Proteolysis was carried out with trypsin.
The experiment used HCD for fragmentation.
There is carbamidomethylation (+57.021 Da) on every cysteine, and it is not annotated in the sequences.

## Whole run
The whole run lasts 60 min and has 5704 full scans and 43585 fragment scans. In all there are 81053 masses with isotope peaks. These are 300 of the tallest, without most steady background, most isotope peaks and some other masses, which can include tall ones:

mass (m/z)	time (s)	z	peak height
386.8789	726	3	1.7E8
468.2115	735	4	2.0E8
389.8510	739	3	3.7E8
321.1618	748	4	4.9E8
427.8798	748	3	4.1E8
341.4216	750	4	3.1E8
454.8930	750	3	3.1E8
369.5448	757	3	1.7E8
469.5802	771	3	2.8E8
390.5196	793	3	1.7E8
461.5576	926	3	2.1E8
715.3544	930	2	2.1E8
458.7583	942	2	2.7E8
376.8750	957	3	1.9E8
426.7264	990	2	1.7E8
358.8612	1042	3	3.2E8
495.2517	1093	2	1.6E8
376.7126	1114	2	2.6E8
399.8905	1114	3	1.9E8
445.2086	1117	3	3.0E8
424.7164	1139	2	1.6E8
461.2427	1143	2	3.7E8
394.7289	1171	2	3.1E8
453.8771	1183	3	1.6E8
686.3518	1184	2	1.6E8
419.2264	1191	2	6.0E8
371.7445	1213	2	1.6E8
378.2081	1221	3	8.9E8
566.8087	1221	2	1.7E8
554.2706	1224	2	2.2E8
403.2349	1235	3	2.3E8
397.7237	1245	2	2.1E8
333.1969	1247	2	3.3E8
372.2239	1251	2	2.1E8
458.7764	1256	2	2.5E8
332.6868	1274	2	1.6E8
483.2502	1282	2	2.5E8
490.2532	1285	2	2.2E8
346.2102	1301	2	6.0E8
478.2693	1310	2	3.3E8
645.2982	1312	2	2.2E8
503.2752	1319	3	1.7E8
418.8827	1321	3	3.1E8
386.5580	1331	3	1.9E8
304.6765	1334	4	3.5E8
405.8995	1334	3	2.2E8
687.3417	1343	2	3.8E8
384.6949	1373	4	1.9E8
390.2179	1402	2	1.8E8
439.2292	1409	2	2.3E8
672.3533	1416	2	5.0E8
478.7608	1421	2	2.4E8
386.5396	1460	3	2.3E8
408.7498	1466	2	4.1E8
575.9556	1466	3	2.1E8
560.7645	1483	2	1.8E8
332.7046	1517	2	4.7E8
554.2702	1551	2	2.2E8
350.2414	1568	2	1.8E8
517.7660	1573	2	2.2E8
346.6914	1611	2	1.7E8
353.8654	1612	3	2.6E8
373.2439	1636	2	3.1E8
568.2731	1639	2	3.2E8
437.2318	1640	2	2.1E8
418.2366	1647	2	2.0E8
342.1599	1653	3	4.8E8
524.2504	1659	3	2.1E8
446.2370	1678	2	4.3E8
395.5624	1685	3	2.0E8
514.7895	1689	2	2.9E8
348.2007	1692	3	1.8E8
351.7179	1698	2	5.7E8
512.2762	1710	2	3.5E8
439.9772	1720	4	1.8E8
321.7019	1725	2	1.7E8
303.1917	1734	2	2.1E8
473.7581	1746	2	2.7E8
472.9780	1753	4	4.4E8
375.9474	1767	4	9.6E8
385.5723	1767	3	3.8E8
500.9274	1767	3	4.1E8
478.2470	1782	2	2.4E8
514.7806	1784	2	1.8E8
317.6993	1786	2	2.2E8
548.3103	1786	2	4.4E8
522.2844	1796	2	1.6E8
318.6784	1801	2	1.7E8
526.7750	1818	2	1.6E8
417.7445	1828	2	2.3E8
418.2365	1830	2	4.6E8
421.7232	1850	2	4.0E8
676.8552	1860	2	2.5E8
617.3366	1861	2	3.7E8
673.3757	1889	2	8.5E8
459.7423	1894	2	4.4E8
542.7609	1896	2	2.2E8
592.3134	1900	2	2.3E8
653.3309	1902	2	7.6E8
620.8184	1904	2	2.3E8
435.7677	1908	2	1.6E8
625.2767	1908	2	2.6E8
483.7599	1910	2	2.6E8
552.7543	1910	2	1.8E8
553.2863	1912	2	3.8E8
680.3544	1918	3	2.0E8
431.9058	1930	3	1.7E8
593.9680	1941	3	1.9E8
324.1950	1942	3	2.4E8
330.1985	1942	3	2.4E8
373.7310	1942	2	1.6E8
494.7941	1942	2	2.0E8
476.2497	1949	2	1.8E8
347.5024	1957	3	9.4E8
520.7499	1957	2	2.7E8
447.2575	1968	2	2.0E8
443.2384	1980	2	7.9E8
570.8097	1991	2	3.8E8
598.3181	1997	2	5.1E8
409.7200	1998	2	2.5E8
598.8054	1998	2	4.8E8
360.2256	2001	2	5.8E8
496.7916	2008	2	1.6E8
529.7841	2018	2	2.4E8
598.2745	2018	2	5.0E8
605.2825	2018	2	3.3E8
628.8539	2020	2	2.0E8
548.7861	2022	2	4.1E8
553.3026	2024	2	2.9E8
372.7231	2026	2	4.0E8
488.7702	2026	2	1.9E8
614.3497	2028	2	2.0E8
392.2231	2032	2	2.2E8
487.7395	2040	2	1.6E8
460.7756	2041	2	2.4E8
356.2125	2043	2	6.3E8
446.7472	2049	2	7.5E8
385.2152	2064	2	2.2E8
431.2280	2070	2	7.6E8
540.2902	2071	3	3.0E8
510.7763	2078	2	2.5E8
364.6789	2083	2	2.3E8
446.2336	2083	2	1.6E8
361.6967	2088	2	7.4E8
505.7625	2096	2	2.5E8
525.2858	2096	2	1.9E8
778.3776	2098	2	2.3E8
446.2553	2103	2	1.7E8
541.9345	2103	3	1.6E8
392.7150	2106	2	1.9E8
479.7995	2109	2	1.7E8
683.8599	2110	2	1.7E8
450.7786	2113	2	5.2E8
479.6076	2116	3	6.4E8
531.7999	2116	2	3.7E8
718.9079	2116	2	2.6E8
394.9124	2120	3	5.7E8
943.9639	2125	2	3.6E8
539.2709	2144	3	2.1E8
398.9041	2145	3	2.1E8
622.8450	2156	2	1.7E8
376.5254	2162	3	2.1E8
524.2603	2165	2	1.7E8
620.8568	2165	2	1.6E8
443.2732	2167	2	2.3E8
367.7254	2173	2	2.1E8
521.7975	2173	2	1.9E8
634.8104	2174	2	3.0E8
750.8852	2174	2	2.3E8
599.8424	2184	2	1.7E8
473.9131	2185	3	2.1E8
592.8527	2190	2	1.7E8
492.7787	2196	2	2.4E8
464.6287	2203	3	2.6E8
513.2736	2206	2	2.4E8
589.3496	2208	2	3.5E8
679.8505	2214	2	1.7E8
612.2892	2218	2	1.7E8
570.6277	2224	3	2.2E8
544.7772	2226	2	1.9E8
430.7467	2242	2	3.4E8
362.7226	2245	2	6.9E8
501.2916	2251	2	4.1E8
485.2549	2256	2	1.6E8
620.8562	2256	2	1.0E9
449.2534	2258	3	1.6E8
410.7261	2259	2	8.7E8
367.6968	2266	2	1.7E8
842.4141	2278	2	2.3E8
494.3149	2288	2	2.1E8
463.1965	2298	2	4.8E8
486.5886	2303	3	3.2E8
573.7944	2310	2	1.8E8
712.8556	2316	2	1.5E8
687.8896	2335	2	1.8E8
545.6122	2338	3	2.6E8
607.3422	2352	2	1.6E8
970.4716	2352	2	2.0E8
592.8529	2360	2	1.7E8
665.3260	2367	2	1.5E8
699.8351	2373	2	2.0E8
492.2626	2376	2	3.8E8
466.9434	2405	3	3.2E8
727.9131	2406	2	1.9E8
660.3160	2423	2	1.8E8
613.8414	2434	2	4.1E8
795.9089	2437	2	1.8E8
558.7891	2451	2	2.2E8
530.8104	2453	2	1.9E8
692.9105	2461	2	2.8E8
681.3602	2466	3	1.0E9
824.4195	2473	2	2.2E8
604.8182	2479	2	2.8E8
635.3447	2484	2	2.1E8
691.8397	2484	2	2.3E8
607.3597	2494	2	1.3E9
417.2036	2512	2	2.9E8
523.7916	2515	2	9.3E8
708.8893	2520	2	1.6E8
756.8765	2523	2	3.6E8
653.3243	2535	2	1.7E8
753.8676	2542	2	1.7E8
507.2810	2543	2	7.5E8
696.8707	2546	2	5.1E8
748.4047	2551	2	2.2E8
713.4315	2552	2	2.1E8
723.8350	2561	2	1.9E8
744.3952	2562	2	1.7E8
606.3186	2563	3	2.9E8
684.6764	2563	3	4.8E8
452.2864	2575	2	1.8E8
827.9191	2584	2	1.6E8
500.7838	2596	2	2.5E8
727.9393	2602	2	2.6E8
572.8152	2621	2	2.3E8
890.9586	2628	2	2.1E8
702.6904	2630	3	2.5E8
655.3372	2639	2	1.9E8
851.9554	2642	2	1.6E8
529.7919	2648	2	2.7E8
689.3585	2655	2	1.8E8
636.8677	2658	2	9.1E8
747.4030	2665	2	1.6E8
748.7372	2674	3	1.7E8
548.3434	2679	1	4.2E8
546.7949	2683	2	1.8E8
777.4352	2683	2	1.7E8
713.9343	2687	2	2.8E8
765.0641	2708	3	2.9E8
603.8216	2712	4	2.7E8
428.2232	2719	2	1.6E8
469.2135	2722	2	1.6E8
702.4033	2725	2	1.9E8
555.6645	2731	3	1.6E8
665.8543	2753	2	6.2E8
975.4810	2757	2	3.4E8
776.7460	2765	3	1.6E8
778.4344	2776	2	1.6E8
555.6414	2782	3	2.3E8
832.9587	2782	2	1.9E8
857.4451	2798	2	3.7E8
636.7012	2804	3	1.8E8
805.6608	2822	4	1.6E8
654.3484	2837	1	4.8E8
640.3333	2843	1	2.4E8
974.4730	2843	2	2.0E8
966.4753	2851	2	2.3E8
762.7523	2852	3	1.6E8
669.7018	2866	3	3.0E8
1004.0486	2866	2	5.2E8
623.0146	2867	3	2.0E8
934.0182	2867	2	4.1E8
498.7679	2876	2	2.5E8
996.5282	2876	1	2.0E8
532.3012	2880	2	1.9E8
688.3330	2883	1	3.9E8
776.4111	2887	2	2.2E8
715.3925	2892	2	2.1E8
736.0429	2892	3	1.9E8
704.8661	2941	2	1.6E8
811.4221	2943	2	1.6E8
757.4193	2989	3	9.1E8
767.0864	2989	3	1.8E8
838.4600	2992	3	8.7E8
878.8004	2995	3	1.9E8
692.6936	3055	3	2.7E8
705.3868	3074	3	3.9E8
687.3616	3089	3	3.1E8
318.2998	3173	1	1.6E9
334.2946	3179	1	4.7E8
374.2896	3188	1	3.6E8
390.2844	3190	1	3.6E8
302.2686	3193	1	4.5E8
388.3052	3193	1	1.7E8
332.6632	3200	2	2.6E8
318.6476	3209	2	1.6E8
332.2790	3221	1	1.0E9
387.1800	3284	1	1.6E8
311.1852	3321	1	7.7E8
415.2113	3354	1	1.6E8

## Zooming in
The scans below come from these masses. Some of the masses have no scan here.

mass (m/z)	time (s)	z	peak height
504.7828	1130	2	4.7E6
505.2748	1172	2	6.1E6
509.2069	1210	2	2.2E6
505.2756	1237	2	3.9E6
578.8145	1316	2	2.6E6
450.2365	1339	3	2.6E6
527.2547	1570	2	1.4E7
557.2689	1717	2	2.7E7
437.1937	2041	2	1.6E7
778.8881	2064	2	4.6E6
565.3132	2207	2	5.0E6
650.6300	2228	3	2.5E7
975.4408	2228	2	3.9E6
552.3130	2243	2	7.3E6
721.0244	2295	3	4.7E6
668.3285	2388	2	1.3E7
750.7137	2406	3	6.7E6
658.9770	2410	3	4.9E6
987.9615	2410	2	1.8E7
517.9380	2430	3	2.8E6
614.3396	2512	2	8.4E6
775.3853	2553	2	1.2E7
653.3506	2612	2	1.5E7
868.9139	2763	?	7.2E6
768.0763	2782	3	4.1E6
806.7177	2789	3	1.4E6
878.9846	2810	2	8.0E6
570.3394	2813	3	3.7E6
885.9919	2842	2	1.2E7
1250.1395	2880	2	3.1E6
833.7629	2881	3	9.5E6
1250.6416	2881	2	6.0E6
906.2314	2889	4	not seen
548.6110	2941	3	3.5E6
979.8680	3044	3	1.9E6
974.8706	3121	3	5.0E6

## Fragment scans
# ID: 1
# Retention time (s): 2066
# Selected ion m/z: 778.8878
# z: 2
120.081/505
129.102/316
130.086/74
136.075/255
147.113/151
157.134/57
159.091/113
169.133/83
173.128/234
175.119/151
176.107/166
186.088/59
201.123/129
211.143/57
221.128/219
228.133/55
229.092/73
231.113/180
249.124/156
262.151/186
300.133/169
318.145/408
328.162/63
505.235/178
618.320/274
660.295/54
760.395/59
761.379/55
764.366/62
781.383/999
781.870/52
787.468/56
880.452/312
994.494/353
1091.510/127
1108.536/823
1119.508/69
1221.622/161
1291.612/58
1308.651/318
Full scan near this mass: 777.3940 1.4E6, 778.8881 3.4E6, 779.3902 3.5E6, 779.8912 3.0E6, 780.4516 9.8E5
Candidate peptides:
1. FTSINNVYLNESR (99%)
Matched peaks: 120.081 -> imm. F, 136.075 -> imm. Y, 173.128 -> internal SI-CO, 175.119 -> y1+, 201.123 -> internal SI, 221.128 -> a2+, 228.133 -> internal IN, 229.092 -> internal NN, 231.113 -> b2-H2O+, 249.124 -> b2+, 262.151 -> y2+, 318.145 -> b3-H2O+, 328.162 -> internal NNV, 505.235 -> y4+, 618.320 -> y5+, 660.295 -> b6-NH3+, 781.383 -> y6+, 880.452 -> y7+, 994.494 -> y8+, 1091.510 -> y9-NH3+, 1108.536 -> y9+, 1221.622 -> y10+, 1308.651 -> y11+

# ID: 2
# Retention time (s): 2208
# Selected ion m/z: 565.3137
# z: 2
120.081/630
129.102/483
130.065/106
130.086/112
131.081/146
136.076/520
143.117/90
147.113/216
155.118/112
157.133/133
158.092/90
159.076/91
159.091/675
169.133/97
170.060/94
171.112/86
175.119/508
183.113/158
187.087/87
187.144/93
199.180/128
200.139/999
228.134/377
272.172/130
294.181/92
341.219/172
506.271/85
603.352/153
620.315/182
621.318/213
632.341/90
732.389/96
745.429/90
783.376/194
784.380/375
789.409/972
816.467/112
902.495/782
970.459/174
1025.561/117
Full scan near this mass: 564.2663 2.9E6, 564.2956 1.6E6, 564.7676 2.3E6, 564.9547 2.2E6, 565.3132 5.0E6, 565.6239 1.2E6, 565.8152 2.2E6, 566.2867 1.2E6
Candidate peptides:
1. NLLGETLVDR (99%)
Matched peaks: 143.117 -> internal LG-CO, 158.092 -> y1-NH3+, 171.112 -> internal LG, 175.119 -> y1+, 200.139 -> a2+, 228.134 -> b2+, 341.219 -> b3+, 603.352 -> y5+, 732.389 -> y6+, 789.409 -> y7+, 902.495 -> y8+

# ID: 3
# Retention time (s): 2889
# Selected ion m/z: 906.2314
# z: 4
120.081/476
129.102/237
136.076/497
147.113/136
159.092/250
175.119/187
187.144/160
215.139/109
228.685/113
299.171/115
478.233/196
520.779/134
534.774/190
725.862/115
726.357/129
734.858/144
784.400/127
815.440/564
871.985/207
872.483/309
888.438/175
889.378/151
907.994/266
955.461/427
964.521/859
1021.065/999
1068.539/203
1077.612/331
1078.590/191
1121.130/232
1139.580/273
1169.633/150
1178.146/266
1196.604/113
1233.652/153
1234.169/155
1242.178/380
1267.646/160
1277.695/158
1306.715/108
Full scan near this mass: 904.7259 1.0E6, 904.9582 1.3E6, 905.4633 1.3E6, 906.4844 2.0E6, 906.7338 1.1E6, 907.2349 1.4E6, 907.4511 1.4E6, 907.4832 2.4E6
Candidate peptides:
1. TNDRPSIGNLAGANSLLNALPEEVIQQTFNLRR (90%)
Matched peaks: 120.081 -> imm. F, 175.119 -> y1+, 299.171 -> internal NLA, 478.233 -> b9++, 534.774 -> b10++, 725.862 -> b15-H2O++, 726.357 -> b15-NH3++, 734.858 -> b15++, 784.400 -> b7+, 815.440 -> y13++, 871.985 -> y14++, 872.483 -> y14++ M+1, 955.461 -> b9+, 964.521 -> y16++, 1021.065 -> y17++, 1068.539 -> b10+, 1077.612 -> y18++, 1121.130 -> y19++, 1139.580 -> b11+, 1169.633 -> y20-NH3++, 1178.146 -> y20++, 1196.604 -> b12+, 1233.652 -> y22-NH3++, 1242.178 -> y22++, 1267.646 -> b13+, 1277.695 -> y23++

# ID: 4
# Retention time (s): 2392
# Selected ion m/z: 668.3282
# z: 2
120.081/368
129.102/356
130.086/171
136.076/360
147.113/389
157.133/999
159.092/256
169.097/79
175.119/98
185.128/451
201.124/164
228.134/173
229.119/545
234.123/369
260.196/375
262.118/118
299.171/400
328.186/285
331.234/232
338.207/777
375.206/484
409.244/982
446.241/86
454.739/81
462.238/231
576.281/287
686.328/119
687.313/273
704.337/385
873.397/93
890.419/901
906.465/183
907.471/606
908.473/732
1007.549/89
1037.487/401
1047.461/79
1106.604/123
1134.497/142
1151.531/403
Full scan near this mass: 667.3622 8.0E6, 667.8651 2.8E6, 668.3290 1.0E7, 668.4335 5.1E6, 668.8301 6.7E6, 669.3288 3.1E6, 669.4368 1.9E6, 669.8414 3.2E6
Candidate peptides:
1. ALNFWQNSPMK (99%)
Matched peaks: 120.081 -> imm. F, 129.102 -> y1-H2O+, 130.086 -> y1-NH3+, 147.113 -> y1+, 157.133 -> a2+, 159.092 -> imm. W, 185.128 -> b2+, 228.134 -> internal LN, 234.123 -> internal NF-CO, 262.118 -> internal NF, 299.171 -> b3+, 375.206 -> y3+, 446.241 -> b4+, 462.238 -> y4+, 576.281 -> y5+, 686.328 -> y6-H2O+, 687.313 -> y6-NH3+, 704.337 -> y6+, 873.397 -> y7-NH3+, 890.419 -> y7+, 1037.487 -> y8+, 1134.497 -> y9-NH3+, 1151.531 -> y9+

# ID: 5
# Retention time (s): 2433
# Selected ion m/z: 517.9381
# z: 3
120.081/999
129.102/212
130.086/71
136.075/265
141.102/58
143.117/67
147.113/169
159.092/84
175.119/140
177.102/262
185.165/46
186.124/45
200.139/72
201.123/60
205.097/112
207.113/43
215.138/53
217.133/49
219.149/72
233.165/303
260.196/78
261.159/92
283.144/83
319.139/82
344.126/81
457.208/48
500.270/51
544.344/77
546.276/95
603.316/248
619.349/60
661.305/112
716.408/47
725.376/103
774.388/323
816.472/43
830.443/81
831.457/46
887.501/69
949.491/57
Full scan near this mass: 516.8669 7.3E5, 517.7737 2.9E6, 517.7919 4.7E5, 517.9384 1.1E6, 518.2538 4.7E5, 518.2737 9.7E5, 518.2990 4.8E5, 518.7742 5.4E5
Candidate peptides:
1. GGEIFVFDMGKPVR (45%)
2. KSMETLSNSLSNLK (25%)
3. something else (30%)
The fragments do not clearly separate these candidates.
Matched peaks, assuming the first: 120.081 -> imm. F, 175.119 -> y1+, 186.124 -> y3++, 603.316 -> b6+, 949.491 -> y8+

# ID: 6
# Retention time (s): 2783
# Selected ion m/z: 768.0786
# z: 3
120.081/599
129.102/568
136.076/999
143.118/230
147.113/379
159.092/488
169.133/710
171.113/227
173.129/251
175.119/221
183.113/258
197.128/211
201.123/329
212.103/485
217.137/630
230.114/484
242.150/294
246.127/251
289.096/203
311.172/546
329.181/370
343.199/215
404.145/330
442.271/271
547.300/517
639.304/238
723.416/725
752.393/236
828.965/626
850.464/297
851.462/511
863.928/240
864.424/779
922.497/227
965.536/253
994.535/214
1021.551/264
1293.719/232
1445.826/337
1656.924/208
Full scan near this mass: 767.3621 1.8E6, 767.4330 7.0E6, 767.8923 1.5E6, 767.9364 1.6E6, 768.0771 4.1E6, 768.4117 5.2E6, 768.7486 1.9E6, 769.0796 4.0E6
Candidate peptides:
1. LMQCLPNPEEIKLALELYK (60%)
2. something else (40%)
Matched peaks: 129.102 -> y1-H2O+, 136.076 -> imm. Y, 147.113 -> y1+, 217.137 -> a2+, 723.416 -> y12++, 828.965 -> y14++, 1445.826 -> y12+, 1656.924 -> y14+

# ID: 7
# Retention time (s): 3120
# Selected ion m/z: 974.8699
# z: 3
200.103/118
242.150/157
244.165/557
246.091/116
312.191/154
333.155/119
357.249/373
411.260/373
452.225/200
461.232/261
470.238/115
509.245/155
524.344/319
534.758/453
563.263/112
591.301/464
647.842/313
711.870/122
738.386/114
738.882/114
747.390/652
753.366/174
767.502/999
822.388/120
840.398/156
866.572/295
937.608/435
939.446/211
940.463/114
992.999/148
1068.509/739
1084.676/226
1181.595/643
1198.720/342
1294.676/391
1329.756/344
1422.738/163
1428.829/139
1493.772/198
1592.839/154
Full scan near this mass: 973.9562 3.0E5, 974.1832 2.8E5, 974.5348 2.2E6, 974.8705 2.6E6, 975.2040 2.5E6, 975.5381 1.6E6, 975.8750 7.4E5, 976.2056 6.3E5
Candidate peptides:
1. HSNIGPFSVELLQAVMNFAVPTLVLPK at M+1 (99%)
Matched peaks: 200.103 -> internal QA, 242.150 -> internal LQ, 244.165 -> y2+, 246.091 -> internal MN, 312.191 -> internal PTL, 333.155 -> internal NFA, 357.249 -> y3+, 411.260 -> internal VPTL, 452.225 -> b4+, 461.232 -> b9-H2O++, 470.238 -> b9++, 509.245 -> b5+, 524.344 -> internal PTLVL, 534.758 -> b10++, 591.301 -> b11++, 647.842 -> b12++, 711.870 -> b13++, 738.386 -> b14-H2O++, 738.882 -> b14-NH3++, 747.390 -> b14++, 753.366 -> b7+, 767.502 -> y7+, 822.388 -> b8-H2O+, 840.398 -> b8+, 866.572 -> y8+, 937.608 -> y9+, 992.999 -> b18++, 1068.509 -> b10+, 1084.676 -> y10+, 1181.595 -> b11+, 1198.720 -> y11+, 1294.676 -> b12+, 1329.756 -> y12+, 1422.738 -> b13+, 1428.829 -> y13+, 1493.772 -> b14+, 1592.839 -> b15+

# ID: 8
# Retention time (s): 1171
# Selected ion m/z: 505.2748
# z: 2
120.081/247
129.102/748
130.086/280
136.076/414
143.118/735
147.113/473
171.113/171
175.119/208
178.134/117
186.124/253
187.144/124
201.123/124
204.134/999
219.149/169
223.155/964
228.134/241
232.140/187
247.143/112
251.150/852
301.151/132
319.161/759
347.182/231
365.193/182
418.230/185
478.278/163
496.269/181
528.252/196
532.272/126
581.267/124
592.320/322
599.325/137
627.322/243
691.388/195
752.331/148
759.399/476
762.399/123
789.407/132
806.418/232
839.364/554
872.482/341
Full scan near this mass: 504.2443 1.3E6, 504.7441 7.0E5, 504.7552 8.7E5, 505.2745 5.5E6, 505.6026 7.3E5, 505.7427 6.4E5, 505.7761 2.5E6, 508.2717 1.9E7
Candidate peptides:
1. HLNINVN(+0.98)GK (50%)
2. HLNLNVN(+0.98)GK (50%)
These differ only by I and L, which have the same mass.
Matched peaks, assuming the first: 129.102 -> y1-H2O+, 130.086 -> y1-NH3+, 147.113 -> y1+, 186.124 -> y2-H2O+, 204.134 -> y2+, 223.155 -> a2+, 228.134 -> internal LN, 251.150 -> b2+, 301.151 -> y3-H2O+, 319.161 -> y3+, 347.182 -> b3-H2O+, 365.193 -> b3+, 418.230 -> y4+, 478.278 -> b4+, 496.269 -> precursor-H2O++, 532.272 -> y5+, 592.320 -> b5+, 691.388 -> b6+, 759.399 -> y7+, 806.418 -> b7+, 872.482 -> y8+

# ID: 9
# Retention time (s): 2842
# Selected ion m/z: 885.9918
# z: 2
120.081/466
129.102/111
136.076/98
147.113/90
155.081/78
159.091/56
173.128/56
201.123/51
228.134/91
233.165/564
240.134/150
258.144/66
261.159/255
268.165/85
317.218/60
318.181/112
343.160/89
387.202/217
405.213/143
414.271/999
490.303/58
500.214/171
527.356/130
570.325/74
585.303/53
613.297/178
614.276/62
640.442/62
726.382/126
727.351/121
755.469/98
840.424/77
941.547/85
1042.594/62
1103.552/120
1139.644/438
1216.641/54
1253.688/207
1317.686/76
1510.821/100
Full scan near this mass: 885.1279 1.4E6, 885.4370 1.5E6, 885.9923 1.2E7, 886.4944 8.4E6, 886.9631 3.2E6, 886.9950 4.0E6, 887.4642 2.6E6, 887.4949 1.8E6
Candidate peptides: no confident match

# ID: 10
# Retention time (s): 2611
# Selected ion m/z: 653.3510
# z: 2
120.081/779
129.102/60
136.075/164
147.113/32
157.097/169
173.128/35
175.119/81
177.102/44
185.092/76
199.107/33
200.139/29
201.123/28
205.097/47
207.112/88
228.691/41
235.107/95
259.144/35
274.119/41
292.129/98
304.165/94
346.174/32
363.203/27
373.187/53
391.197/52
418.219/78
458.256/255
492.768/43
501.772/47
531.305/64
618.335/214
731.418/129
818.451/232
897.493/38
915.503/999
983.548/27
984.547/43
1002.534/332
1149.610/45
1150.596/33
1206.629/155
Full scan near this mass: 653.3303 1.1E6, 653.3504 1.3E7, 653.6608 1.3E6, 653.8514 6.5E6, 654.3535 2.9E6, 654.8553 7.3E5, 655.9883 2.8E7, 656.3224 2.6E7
Candidate peptides:
1. VGFSPSLSLGWR (99%)
Matched peaks: 120.081 -> imm. F, 129.102 -> a2+, 157.097 -> b2+, 173.128 -> internal SL-CO, 175.119 -> y1+, 177.102 -> internal GF-CO, 185.092 -> internal SP, 201.123 -> internal SL, 205.097 -> internal GF, 207.112 -> internal FS-CO, 235.107 -> internal FS, 274.119 -> internal GFS-H2O, 292.129 -> internal GFS, 304.165 -> b3+, 363.203 -> a4+, 373.187 -> b4-H2O+, 391.197 -> b4+, 418.219 -> y3+, 458.256 -> y8++, 492.768 -> y9-H2O++, 501.772 -> y9++, 531.305 -> y4+, 618.335 -> y5+, 731.418 -> y6+, 818.451 -> y7+, 897.493 -> y8-H2O+, 915.503 -> y8+, 1002.534 -> y9+, 1149.610 -> y10+, 1206.629 -> y11+

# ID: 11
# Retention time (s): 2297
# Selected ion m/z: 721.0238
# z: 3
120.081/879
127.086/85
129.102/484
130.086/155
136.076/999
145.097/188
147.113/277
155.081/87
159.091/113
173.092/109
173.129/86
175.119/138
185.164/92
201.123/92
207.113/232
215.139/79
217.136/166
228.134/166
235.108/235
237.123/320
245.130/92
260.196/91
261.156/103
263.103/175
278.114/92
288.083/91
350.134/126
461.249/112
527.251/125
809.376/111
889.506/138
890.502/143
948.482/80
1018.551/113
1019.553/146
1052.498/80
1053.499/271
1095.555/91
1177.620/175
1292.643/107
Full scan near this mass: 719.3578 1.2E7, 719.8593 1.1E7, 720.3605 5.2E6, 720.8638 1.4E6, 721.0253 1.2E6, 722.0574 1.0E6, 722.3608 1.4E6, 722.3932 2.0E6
Candidate peptides:
1. YADVLLMHSELNGTADGLNK (60%)
2. something else (40%)
Matched peaks: 129.102 -> y1-H2O+, 130.086 -> y1-NH3+, 136.076 -> imm. Y, 147.113 -> y1+, 207.113 -> a2+, 235.108 -> b2+, 261.156 -> y2+, 350.134 -> b3+

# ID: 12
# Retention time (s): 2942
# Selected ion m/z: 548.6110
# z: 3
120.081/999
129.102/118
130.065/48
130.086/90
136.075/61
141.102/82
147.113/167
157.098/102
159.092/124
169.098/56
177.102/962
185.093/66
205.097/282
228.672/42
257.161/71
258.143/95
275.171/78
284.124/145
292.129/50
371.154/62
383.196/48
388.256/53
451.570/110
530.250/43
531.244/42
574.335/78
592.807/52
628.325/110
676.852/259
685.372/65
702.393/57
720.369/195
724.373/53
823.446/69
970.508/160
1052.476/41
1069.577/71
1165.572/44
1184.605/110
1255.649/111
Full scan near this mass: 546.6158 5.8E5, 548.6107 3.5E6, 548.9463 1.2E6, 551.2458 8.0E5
Candidate peptides: unknown

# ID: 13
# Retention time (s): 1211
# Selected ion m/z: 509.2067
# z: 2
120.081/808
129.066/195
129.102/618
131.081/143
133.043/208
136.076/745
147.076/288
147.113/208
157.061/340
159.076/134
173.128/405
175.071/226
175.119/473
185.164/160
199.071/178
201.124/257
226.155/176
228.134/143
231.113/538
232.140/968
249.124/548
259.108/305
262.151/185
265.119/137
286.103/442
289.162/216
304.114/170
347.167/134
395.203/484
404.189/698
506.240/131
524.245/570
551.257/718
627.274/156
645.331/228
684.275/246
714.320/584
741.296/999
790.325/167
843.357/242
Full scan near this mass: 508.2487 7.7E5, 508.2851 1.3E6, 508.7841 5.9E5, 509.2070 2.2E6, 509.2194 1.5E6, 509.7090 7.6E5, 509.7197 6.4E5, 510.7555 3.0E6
Candidate peptides:
1. EFGCEYGR (99%)
Matched peaks: 120.081 -> imm. F, 133.043 -> imm. C(cam), 136.076 -> imm. Y, 175.119 -> y1+, 232.140 -> y2+, 249.124 -> a2+, 259.108 -> b2-H2O+, 395.203 -> y3+, 506.240 -> y4-H2O+, 524.245 -> y4+, 684.275 -> y5+, 741.296 -> y6+

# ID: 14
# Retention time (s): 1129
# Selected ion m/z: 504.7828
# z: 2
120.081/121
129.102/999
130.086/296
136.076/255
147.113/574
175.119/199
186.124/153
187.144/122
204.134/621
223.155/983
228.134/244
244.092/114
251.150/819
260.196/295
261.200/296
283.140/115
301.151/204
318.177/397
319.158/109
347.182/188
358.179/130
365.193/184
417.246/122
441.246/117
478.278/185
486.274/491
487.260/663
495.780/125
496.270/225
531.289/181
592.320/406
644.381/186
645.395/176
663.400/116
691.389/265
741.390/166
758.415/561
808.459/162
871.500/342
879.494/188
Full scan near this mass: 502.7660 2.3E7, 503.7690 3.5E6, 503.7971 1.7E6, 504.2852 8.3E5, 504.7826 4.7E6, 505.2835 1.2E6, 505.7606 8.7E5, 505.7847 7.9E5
Candidate peptides:
1. HLNLNVNGK (70%)
2. HLNINVNGK (25%)
These differ only by I and L, which have the same mass.
Matched peaks, assuming the first: 129.102 -> y1-H2O+, 130.086 -> y1-NH3+, 147.113 -> y1+, 186.124 -> y2-H2O+, 204.134 -> y2+, 223.155 -> a2+, 228.134 -> internal LN, 251.150 -> b2+, 301.151 -> y3-NH3+, 318.177 -> y3+, 347.182 -> b3-H2O+, 365.193 -> b3+, 417.246 -> y4+, 441.246 -> internal NLNV, 478.278 -> b4+, 495.780 -> precursor-H2O++, 496.270 -> precursor-NH3++, 531.289 -> y5+, 592.320 -> b5+, 691.389 -> b6+, 741.390 -> y7-NH3+, 758.415 -> y7+, 871.500 -> y8+

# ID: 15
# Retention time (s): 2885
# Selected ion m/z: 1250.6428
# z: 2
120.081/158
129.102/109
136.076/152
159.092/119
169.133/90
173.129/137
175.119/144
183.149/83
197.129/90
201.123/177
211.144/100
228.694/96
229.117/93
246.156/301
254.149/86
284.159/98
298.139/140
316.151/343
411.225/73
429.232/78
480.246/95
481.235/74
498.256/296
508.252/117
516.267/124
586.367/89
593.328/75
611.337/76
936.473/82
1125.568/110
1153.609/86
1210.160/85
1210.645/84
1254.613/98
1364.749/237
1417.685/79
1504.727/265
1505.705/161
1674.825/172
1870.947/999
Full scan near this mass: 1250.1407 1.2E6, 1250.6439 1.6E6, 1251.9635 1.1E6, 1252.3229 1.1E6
Candidate peptides:
1. TVDLSIPVGLSYEYQNIVFDAR at M+1 (99%)
Matched peaks: 120.081 -> imm. F, 136.076 -> imm. Y, 169.133 -> internal PV-CO, 173.129 -> a2+, 175.119 -> y1+, 183.149 -> internal IP-CO, 197.129 -> internal PV, 201.123 -> b2+, 211.144 -> internal IP, 229.117 -> internal DL, 246.156 -> y2+, 254.149 -> internal PVG, 298.139 -> b3-H2O+, 316.151 -> b3+, 411.225 -> b4-H2O+, 429.232 -> b4+, 498.256 -> b5-H2O+, 508.252 -> y4+, 516.267 -> b5+, 611.337 -> b6-H2O+, 1125.568 -> y9+, 1254.613 -> y10+, 1417.685 -> y11+, 1674.825 -> y14+, 1870.947 -> y16+

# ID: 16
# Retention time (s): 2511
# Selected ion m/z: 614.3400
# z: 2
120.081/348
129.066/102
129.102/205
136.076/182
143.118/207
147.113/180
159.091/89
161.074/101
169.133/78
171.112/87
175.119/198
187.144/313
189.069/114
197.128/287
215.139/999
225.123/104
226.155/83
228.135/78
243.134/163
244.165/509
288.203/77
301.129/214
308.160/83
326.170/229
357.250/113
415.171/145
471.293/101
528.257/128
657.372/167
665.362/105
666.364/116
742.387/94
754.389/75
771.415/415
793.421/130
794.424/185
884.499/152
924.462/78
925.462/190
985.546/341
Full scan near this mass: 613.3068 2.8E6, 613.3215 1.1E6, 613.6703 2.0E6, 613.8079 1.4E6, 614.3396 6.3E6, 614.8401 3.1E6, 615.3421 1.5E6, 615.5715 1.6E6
Candidate peptides:
1. EITLNWNLPK (99%)
Matched peaks: 129.102 -> y1-H2O+, 147.113 -> y1+, 159.091 -> imm. W, 215.139 -> a2+, 225.123 -> b2-H2O+, 226.155 -> y2-H2O+, 228.135 -> internal LN, 243.134 -> b2+, 244.165 -> y2+, 301.129 -> internal NW, 326.170 -> b3-H2O+, 357.250 -> y3+, 415.171 -> internal NWN, 471.293 -> y4+, 528.257 -> internal LNWN, 657.372 -> y5+, 754.389 -> y6-NH3+, 771.415 -> y6+, 884.499 -> y7+, 985.546 -> y8+

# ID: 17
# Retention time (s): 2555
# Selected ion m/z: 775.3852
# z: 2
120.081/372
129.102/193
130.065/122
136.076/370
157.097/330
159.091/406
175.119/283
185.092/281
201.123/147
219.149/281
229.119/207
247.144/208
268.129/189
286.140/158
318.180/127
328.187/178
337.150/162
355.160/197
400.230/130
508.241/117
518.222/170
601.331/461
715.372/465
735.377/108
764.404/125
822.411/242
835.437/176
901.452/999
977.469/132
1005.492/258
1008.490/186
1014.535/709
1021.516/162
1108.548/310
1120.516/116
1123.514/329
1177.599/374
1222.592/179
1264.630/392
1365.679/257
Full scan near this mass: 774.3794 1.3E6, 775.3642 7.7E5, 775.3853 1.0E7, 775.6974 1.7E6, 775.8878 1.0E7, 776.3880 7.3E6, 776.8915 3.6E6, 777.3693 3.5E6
Candidate peptides:
1. SPTSYLWNPLSER (99%)
Matched peaks: 136.076 -> imm. Y, 157.097 -> a2+, 159.091 -> imm. W, 175.119 -> y1+, 185.092 -> b2+, 201.123 -> internal LS, 268.129 -> b3-H2O+, 286.140 -> b3+, 355.160 -> b4-H2O+, 518.222 -> b5-H2O+, 601.331 -> y5+, 715.372 -> y6+, 901.452 -> y7+, 1014.535 -> y8+, 1177.599 -> y9+, 1264.630 -> y10+, 1365.679 -> y11+

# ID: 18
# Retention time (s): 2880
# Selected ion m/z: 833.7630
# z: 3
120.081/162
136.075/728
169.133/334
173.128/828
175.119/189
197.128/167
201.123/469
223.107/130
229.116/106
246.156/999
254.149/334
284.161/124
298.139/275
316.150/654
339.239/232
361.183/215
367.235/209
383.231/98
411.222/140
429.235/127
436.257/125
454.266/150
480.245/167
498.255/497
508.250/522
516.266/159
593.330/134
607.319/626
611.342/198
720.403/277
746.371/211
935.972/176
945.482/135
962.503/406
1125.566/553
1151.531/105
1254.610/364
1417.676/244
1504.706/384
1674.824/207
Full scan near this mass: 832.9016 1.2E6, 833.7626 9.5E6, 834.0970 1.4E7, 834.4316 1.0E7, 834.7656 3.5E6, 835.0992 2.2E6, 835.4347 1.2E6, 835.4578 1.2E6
Candidate peptides:
1. TVDLSIPVGLSYEYQNIVFDAR (99%)
Matched peaks: 120.081 -> imm. F, 136.075 -> imm. Y, 169.133 -> internal PV-CO, 173.128 -> a2+, 175.119 -> y1+, 197.128 -> internal PV, 201.123 -> b2+, 229.116 -> internal DL, 246.156 -> y2+, 254.149 -> internal PVG, 298.139 -> b3-H2O+, 316.150 -> b3+, 361.183 -> y3+, 367.235 -> internal IPVG, 411.222 -> b4-H2O+, 429.235 -> b4+, 454.266 -> internal PVGLS, 498.255 -> b5-H2O+, 508.250 -> y4+, 516.266 -> b5+, 607.319 -> y5+, 611.342 -> b6-H2O+, 720.403 -> y6+, 935.972 -> y16++, 945.482 -> y8-NH3+, 962.503 -> y8+, 1125.566 -> y9+, 1254.610 -> y10+, 1417.676 -> y11+, 1504.706 -> y12+, 1674.824 -> y14+

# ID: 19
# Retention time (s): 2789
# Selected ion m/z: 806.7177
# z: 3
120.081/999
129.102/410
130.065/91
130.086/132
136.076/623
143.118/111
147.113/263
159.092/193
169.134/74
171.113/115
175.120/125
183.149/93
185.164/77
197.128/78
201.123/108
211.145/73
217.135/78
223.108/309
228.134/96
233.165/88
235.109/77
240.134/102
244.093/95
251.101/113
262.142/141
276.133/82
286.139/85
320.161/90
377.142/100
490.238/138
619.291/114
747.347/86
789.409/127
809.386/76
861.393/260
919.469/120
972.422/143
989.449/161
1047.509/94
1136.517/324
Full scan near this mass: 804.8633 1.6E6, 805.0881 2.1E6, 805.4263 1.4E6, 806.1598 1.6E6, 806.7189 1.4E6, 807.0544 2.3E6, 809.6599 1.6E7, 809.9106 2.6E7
Candidate peptides:
1. SYGSIVGYVADGIFQNQEEVDK (90%)
Matched peaks: 120.081 -> imm. F, 129.102 -> y1-H2O+, 130.086 -> y1-NH3+, 136.076 -> imm. Y, 143.118 -> internal VA-CO, 147.113 -> y1+, 171.113 -> internal VA, 201.123 -> internal SI, 223.108 -> a2+, 244.093 -> internal ADG, 251.101 -> b2+, 262.142 -> y2+, 276.133 -> internal FQ, 286.139 -> internal VAD, 320.161 -> internal VGY, 377.142 -> b4-H2O+, 619.291 -> y5+, 747.347 -> y6+, 809.386 -> b8-H2O+, 861.393 -> y7+, 972.422 -> y8-NH3+, 989.449 -> y8+, 1047.509 -> y19-NH3++, 1136.517 -> y9+

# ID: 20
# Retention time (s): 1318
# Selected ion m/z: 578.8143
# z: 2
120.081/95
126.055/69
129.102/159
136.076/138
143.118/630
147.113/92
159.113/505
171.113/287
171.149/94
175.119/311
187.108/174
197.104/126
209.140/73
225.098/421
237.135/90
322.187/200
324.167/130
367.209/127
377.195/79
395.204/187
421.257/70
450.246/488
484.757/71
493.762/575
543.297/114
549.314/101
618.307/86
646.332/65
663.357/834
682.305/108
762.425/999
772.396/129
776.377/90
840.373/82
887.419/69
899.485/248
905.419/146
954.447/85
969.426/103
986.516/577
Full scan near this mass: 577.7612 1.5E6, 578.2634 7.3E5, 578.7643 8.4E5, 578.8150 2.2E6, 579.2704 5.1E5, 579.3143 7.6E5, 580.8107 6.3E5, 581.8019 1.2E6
Candidate peptides:
1. AVSHVNQVFR (99%)
Matched peaks: 120.081 -> imm. F, 143.118 -> a2+, 159.113 -> internal VS-CO, 171.113 -> b2+, 175.119 -> y1+, 187.108 -> internal VS, 197.104 -> internal SH-CO, 209.140 -> internal HV-CO, 225.098 -> internal SH, 237.135 -> internal HV, 322.187 -> y2+, 324.167 -> internal VSH, 367.209 -> a4+, 377.195 -> b4-H2O+, 395.204 -> b4+, 421.257 -> y3+, 450.246 -> y7++, 484.757 -> y8-H2O++, 493.762 -> y8++, 543.297 -> y9++, 549.314 -> y4+, 646.332 -> y5-NH3+, 663.357 -> y5+, 762.425 -> y6+, 899.485 -> y7+, 986.516 -> y8+

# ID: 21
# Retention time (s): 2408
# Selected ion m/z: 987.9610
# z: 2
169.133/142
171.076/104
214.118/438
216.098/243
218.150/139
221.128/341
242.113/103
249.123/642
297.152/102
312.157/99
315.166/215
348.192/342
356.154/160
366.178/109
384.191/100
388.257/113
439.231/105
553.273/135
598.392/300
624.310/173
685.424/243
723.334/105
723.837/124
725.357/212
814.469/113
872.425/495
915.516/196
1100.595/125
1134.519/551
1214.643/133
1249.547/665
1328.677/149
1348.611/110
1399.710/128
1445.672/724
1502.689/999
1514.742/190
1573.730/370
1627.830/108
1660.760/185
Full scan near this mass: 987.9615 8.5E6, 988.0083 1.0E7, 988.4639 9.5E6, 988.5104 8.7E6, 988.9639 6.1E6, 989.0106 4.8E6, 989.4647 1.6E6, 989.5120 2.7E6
Candidate peptides:
1. VNTSAGPVDFDFTANYTR (99%)
Matched peaks: 214.118 -> b2+, 216.098 -> internal NT, 221.128 -> internal FT-CO, 249.123 -> internal FT, 297.152 -> b3-H2O+, 312.157 -> internal PVD, 315.166 -> b3+, 384.191 -> b4-H2O+, 439.231 -> y3+, 553.273 -> y4+, 624.310 -> y5+, 723.334 -> y12++, 723.837 -> y12++ M+1, 725.357 -> y6+, 872.425 -> y7+, 1134.519 -> y9+, 1249.547 -> y10+, 1348.611 -> y11+, 1445.672 -> y12+, 1502.689 -> y13+, 1573.730 -> y14+, 1660.760 -> y15+

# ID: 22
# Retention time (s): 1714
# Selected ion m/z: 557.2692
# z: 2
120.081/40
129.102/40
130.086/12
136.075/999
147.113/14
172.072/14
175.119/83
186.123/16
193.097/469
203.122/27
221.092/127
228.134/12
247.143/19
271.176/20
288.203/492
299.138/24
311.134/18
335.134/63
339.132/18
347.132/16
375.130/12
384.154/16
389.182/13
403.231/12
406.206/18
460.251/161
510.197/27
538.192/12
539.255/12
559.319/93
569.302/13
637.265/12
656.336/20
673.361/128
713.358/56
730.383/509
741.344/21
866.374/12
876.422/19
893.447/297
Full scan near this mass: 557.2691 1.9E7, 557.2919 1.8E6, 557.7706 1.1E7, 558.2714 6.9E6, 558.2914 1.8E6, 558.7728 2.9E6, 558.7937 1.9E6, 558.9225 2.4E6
Candidate peptides:
1. GYYGNVGDIR (99%)
Matched peaks: 136.075 -> imm. Y, 172.072 -> internal GN, 175.119 -> y1+, 193.097 -> a2+, 221.092 -> b2+, 271.176 -> y2-NH3+, 288.203 -> y2+, 335.134 -> internal YGN, 384.154 -> b3+, 403.231 -> y3+, 460.251 -> y4+, 538.192 -> b5-NH3+, 559.319 -> y5+, 637.265 -> b6-NH3+, 656.336 -> y6-NH3+, 673.361 -> y6+, 713.358 -> y7-NH3+, 730.383 -> y7+, 876.422 -> y8-NH3+, 893.447 -> y8+

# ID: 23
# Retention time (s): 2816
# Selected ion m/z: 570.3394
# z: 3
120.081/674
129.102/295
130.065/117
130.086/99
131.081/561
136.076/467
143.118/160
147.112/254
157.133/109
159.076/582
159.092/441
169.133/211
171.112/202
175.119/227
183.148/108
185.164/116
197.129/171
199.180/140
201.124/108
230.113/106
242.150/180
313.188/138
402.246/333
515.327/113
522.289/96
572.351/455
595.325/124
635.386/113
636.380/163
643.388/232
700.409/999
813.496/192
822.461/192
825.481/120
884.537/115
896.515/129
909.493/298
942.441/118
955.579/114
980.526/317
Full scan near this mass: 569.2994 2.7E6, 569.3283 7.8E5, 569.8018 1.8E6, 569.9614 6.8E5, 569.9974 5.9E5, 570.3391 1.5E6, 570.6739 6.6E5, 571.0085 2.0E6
Candidate peptides:
1. LGAAIGASLAAIGAGIGIGR (99%)
Matched peaks: 143.118 -> a2+, 171.112 -> b2+, 175.119 -> y1+, 242.150 -> b3+, 313.188 -> b4+, 402.246 -> y4+, 515.327 -> y5+, 572.351 -> y6+, 643.388 -> y7+, 700.409 -> y8+, 813.496 -> y9+, 825.481 -> b10+, 884.537 -> y10+, 896.515 -> b11+

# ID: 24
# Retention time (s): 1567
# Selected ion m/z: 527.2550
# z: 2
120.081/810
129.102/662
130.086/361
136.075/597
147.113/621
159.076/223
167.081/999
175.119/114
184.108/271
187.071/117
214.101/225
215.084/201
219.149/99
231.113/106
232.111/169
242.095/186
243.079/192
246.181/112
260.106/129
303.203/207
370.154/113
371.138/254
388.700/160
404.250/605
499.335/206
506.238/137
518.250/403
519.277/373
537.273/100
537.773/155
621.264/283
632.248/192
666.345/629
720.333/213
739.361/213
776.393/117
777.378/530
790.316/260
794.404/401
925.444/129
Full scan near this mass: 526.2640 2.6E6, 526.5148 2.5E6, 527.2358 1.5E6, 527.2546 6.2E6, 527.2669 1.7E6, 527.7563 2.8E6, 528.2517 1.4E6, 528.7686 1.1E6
Candidate peptides:
1. QMQFDTGVK (99%)
Matched peaks: 120.081 -> imm. F, 129.102 -> y1-H2O+, 130.086 -> y1-NH3+, 147.113 -> y1+, 159.076 -> internal TG, 232.111 -> a2+, 242.095 -> b2-H2O+, 243.079 -> b2-NH3+, 246.181 -> y2+, 260.106 -> b2+, 303.203 -> y3+, 370.154 -> b3-H2O+, 371.138 -> b3-NH3+, 388.700 -> y7-H2O++, 404.250 -> y4+, 518.250 -> precursor-H2O++, 519.277 -> y5+, 632.248 -> b5-H2O+, 666.345 -> y6+, 776.393 -> y7-H2O+, 777.378 -> y7-NH3+, 790.316 -> b7-H2O+, 794.404 -> y7+, 925.444 -> y8+

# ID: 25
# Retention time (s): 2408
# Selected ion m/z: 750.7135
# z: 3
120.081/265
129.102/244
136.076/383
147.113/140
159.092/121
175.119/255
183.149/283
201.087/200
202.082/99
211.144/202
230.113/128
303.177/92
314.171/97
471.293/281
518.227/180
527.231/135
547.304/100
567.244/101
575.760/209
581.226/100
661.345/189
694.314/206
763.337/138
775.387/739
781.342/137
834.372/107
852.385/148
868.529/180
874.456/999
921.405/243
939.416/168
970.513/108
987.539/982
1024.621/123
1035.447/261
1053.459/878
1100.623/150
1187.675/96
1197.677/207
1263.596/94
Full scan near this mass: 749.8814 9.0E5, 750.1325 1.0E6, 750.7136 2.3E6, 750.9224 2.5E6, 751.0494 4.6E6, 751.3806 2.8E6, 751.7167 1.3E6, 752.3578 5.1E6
Candidate peptides:
1. DGVHGDISASNPLLVNNMLQR (99%)
Matched peaks: 175.119 -> y1+, 183.149 -> internal PL-CO, 202.082 -> internal SN, 211.144 -> internal PL, 303.177 -> y2+, 518.227 -> b11-H2O++, 527.231 -> b11++, 547.304 -> y4+, 567.244 -> b12-NH3++, 575.760 -> b12++, 581.226 -> b6+, 661.345 -> y5+, 694.314 -> b7+, 763.337 -> b8-H2O+, 775.387 -> y6+, 781.342 -> b8+, 834.372 -> b9-H2O+, 852.385 -> b9+, 874.456 -> y7+, 921.405 -> b10-H2O+, 939.416 -> b10+, 970.513 -> y8-NH3+, 987.539 -> y8+, 1035.447 -> b11-H2O+, 1053.459 -> b11+, 1100.623 -> y9+, 1197.677 -> y10+, 1263.596 -> b13+

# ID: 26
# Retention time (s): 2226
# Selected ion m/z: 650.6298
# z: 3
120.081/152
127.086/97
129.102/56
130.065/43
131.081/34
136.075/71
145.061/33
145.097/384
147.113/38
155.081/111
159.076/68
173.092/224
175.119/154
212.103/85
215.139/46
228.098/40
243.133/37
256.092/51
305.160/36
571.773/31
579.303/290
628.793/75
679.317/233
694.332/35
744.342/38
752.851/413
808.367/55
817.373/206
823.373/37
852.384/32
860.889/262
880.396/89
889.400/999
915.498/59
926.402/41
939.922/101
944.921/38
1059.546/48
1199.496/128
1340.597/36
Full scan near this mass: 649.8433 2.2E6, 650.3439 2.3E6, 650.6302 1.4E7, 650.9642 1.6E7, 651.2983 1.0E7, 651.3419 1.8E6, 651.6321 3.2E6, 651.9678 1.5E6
Candidate peptides:
1. ATGSEFTNYREDWAFR (99%)
Matched peaks: 120.081 -> imm. F, 131.081 -> internal TG-CO, 136.075 -> imm. Y, 145.061 -> internal GS, 145.097 -> a2+, 155.081 -> b2-H2O+, 159.076 -> internal TG, 173.092 -> b2+, 175.119 -> y1+, 212.103 -> b3-H2O+, 305.160 -> y2-NH3+, 571.773 -> y8++, 579.303 -> y4+, 679.317 -> y10++, 694.332 -> y5+, 744.342 -> y11-NH3++, 752.851 -> y11++, 808.367 -> y12-H2O++, 817.373 -> y12++, 823.373 -> y6+, 852.384 -> y13-NH3++, 860.889 -> y13++, 880.396 -> y14-H2O++, 889.400 -> y14++, 939.922 -> y15++, 1340.597 -> y10-NH3+

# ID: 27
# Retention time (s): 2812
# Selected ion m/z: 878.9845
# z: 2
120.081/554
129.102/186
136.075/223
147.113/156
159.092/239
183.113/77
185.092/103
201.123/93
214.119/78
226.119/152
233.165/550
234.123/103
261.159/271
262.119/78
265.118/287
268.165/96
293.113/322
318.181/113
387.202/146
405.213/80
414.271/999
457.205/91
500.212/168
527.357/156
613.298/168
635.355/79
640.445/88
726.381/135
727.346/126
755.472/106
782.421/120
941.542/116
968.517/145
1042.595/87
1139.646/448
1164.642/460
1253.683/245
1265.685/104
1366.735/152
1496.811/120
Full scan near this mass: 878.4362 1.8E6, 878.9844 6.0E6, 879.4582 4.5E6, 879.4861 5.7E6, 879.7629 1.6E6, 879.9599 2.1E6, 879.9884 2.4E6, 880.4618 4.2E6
Candidate peptides:
1. FIGSVNPTWDIIPGLK (99%)
Matched peaks: 120.081 -> imm. F, 129.102 -> y1-H2O+, 147.113 -> y1+, 159.092 -> imm. W, 214.119 -> internal VN, 233.165 -> a2+, 261.159 -> b2+, 268.165 -> internal IPG, 318.181 -> b3+, 387.202 -> b4-H2O+, 405.213 -> b4+, 414.271 -> y4+, 500.212 -> internal PTWD, 527.357 -> y5+, 613.298 -> internal PTWDI, 640.445 -> y6+, 726.381 -> internal PTWDII, 755.472 -> y7+, 941.542 -> y8+, 1042.595 -> y9+, 1139.646 -> y10+, 1253.683 -> y11+, 1496.811 -> y14+

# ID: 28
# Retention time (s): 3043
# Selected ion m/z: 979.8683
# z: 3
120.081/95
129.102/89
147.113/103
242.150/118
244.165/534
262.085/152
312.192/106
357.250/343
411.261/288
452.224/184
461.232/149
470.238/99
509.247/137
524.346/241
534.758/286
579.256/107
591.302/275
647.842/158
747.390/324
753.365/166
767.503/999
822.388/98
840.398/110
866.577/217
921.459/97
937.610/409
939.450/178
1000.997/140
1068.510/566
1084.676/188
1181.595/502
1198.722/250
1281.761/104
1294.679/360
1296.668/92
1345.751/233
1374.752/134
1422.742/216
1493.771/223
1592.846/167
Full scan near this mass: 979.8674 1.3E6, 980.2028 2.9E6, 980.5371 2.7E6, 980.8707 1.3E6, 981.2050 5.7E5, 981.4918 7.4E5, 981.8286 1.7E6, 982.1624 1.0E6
Candidate peptides:
1. HSNIGPFSVELLQAVM(+15.99)NFAVPTLVLPK (99%)
Matched peaks: 120.081 -> imm. F, 129.102 -> y1-H2O+, 147.113 -> y1+, 242.150 -> internal LQ, 244.165 -> y2+, 262.085 -> internal M(+15.99)N, 312.192 -> internal PTL, 357.250 -> y3+, 411.261 -> internal VPTL, 452.224 -> b4+, 461.232 -> b9-H2O++, 470.238 -> b9++, 509.247 -> b5+, 524.346 -> internal PTLVL, 534.758 -> b10++, 591.302 -> b11++, 647.842 -> b12++, 747.390 -> b14++, 753.365 -> b7+, 767.503 -> y7+, 822.388 -> b8-H2O+, 840.398 -> b8+, 866.577 -> y8+, 921.459 -> b9-H2O+, 937.610 -> y9+, 1000.997 -> b18++, 1068.510 -> b10+, 1084.676 -> y10+, 1181.595 -> b11+, 1198.722 -> y11+, 1281.761 -> y12-CH4SO+, 1294.679 -> b12+, 1345.751 -> y12+, 1422.742 -> b13+, 1493.771 -> b14+, 1592.846 -> b15+

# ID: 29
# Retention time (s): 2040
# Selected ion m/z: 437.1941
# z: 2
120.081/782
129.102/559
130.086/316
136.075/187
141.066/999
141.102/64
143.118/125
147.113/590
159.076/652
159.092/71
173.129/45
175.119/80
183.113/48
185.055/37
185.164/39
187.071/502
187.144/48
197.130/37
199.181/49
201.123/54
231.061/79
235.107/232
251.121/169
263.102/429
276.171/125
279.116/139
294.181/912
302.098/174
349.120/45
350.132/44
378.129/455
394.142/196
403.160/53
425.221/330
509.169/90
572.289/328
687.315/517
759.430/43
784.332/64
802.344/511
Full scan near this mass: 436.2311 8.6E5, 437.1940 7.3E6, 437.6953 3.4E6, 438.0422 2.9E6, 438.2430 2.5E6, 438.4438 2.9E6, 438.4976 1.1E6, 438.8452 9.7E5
Candidate peptides:
1. ADDFMFK (99%)
Matched peaks: 120.081 -> imm. F, 129.102 -> y1-H2O+, 130.086 -> y1-NH3+, 147.113 -> y1+, 159.076 -> a2+, 187.071 -> b2+, 231.061 -> internal DD, 235.107 -> internal DF-CO, 251.121 -> internal FM-CO, 263.102 -> internal DF, 276.171 -> y2-H2O+, 279.116 -> internal FM, 294.181 -> y2+, 302.098 -> b3+, 378.129 -> internal DDF, 394.142 -> internal DFM, 425.221 -> y3+, 509.169 -> internal DDFM, 572.289 -> y4+, 687.315 -> y5+, 784.332 -> y6-H2O+, 802.344 -> y6+

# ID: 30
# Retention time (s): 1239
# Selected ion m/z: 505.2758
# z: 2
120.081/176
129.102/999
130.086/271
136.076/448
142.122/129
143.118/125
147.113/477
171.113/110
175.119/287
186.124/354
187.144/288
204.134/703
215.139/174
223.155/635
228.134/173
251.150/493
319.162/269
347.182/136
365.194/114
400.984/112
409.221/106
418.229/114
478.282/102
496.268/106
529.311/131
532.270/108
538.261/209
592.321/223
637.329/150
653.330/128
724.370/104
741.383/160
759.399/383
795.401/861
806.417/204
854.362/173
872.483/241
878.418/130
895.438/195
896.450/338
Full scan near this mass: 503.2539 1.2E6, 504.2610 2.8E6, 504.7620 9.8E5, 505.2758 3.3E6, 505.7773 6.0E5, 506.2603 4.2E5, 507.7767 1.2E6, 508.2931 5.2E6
Candidate peptides:
1. HLNINVN(+0.98)GK (50%)
2. HLNLNVN(+0.98)GK (50%)
These differ only by I and L, which have the same mass.
Matched peaks, assuming the first: 129.102 -> y1-H2O+, 130.086 -> y1-NH3+, 147.113 -> y1+, 186.124 -> y2-H2O+, 204.134 -> y2+, 223.155 -> a2+, 228.134 -> internal LN, 251.150 -> b2+, 319.162 -> y3+, 347.182 -> b3-H2O+, 365.194 -> b3+, 418.229 -> y4+, 478.282 -> b4+, 496.268 -> precursor-H2O++, 532.270 -> y5+, 592.321 -> b5+, 759.399 -> y7+, 806.417 -> b7+, 872.483 -> y8+

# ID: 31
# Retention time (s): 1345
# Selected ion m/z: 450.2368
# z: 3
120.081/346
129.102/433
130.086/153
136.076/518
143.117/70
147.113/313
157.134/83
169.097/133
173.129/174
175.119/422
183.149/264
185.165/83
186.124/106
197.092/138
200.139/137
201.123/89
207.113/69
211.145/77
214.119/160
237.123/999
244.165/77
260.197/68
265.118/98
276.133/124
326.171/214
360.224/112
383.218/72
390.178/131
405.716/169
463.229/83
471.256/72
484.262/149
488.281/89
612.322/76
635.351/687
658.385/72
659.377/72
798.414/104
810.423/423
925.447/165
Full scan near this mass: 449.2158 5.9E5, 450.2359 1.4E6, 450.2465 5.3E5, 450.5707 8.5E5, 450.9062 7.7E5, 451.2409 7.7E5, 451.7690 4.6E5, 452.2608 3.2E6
Candidate peptides:
1. VNPLDPTQTAHR (99%)
Matched peaks: 175.119 -> y1+, 186.124 -> a2+, 197.092 -> b2-NH3+, 214.119 -> b2+, 326.171 -> internal PLD, 383.218 -> y3+, 405.716 -> y7++, 463.229 -> y8++, 484.262 -> y4+, 612.322 -> y5+, 810.423 -> y7+, 925.447 -> y8+

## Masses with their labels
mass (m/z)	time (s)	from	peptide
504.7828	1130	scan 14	HLNLNVNGK (I or L uncertain)
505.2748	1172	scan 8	HLNINVN(+0.98)GK (I or L uncertain)
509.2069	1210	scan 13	EFGCEYGR
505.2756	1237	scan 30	HLNINVN(+0.98)GK (I or L uncertain)
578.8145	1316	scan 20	AVSHVNQVFR
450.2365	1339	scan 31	VNPLDPTQTAHR
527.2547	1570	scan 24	QMQFDTGVK
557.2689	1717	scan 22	GYYGNVGDIR
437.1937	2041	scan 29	ADDFMFK
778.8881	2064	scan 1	FTSINNVYLNESR
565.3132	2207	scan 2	NLLGETLVDR
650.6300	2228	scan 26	ATGSEFTNYREDWAFR
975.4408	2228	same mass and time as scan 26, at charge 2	ATGSEFTNYREDWAFR
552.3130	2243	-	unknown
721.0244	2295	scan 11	YADVLLMHSELNGTADGLNK (uncertain)
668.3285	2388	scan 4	ALNFWQNSPMK
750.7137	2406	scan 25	DGVHGDISASNPLLVNNMLQR
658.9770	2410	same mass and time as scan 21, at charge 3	VNTSAGPVDFDFTANYTR
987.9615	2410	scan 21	VNTSAGPVDFDFTANYTR
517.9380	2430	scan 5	GGEIFVFDMGKPVR (only a guess)
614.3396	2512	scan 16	EITLNWNLPK
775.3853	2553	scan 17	SPTSYLWNPLSER
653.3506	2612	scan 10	VGFSPSLSLGWR
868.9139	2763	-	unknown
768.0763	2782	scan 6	LMQCLPNPEEIKLALELYK (uncertain)
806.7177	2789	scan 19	SYGSIVGYVADGIFQNQEEVDK
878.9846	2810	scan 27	FIGSVNPTWDIIPGLK
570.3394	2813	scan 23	LGAAIGASLAAIGAGIGIGR
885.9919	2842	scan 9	unknown
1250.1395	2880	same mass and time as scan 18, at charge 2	TVDLSIPVGLSYEYQNIVFDAR
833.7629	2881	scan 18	TVDLSIPVGLSYEYQNIVFDAR
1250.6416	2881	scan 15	TVDLSIPVGLSYEYQNIVFDAR at M+1
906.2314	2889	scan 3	TNDRPSIGNLAGANSLLNALPEEVIQQTFNLRR
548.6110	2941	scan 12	unknown
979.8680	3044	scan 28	HSNIGPFSVELLQAVM(+15.99)NFAVPTLVLPK
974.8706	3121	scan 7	HSNIGPFSVELLQAVMNFAVPTLVLPK at M+1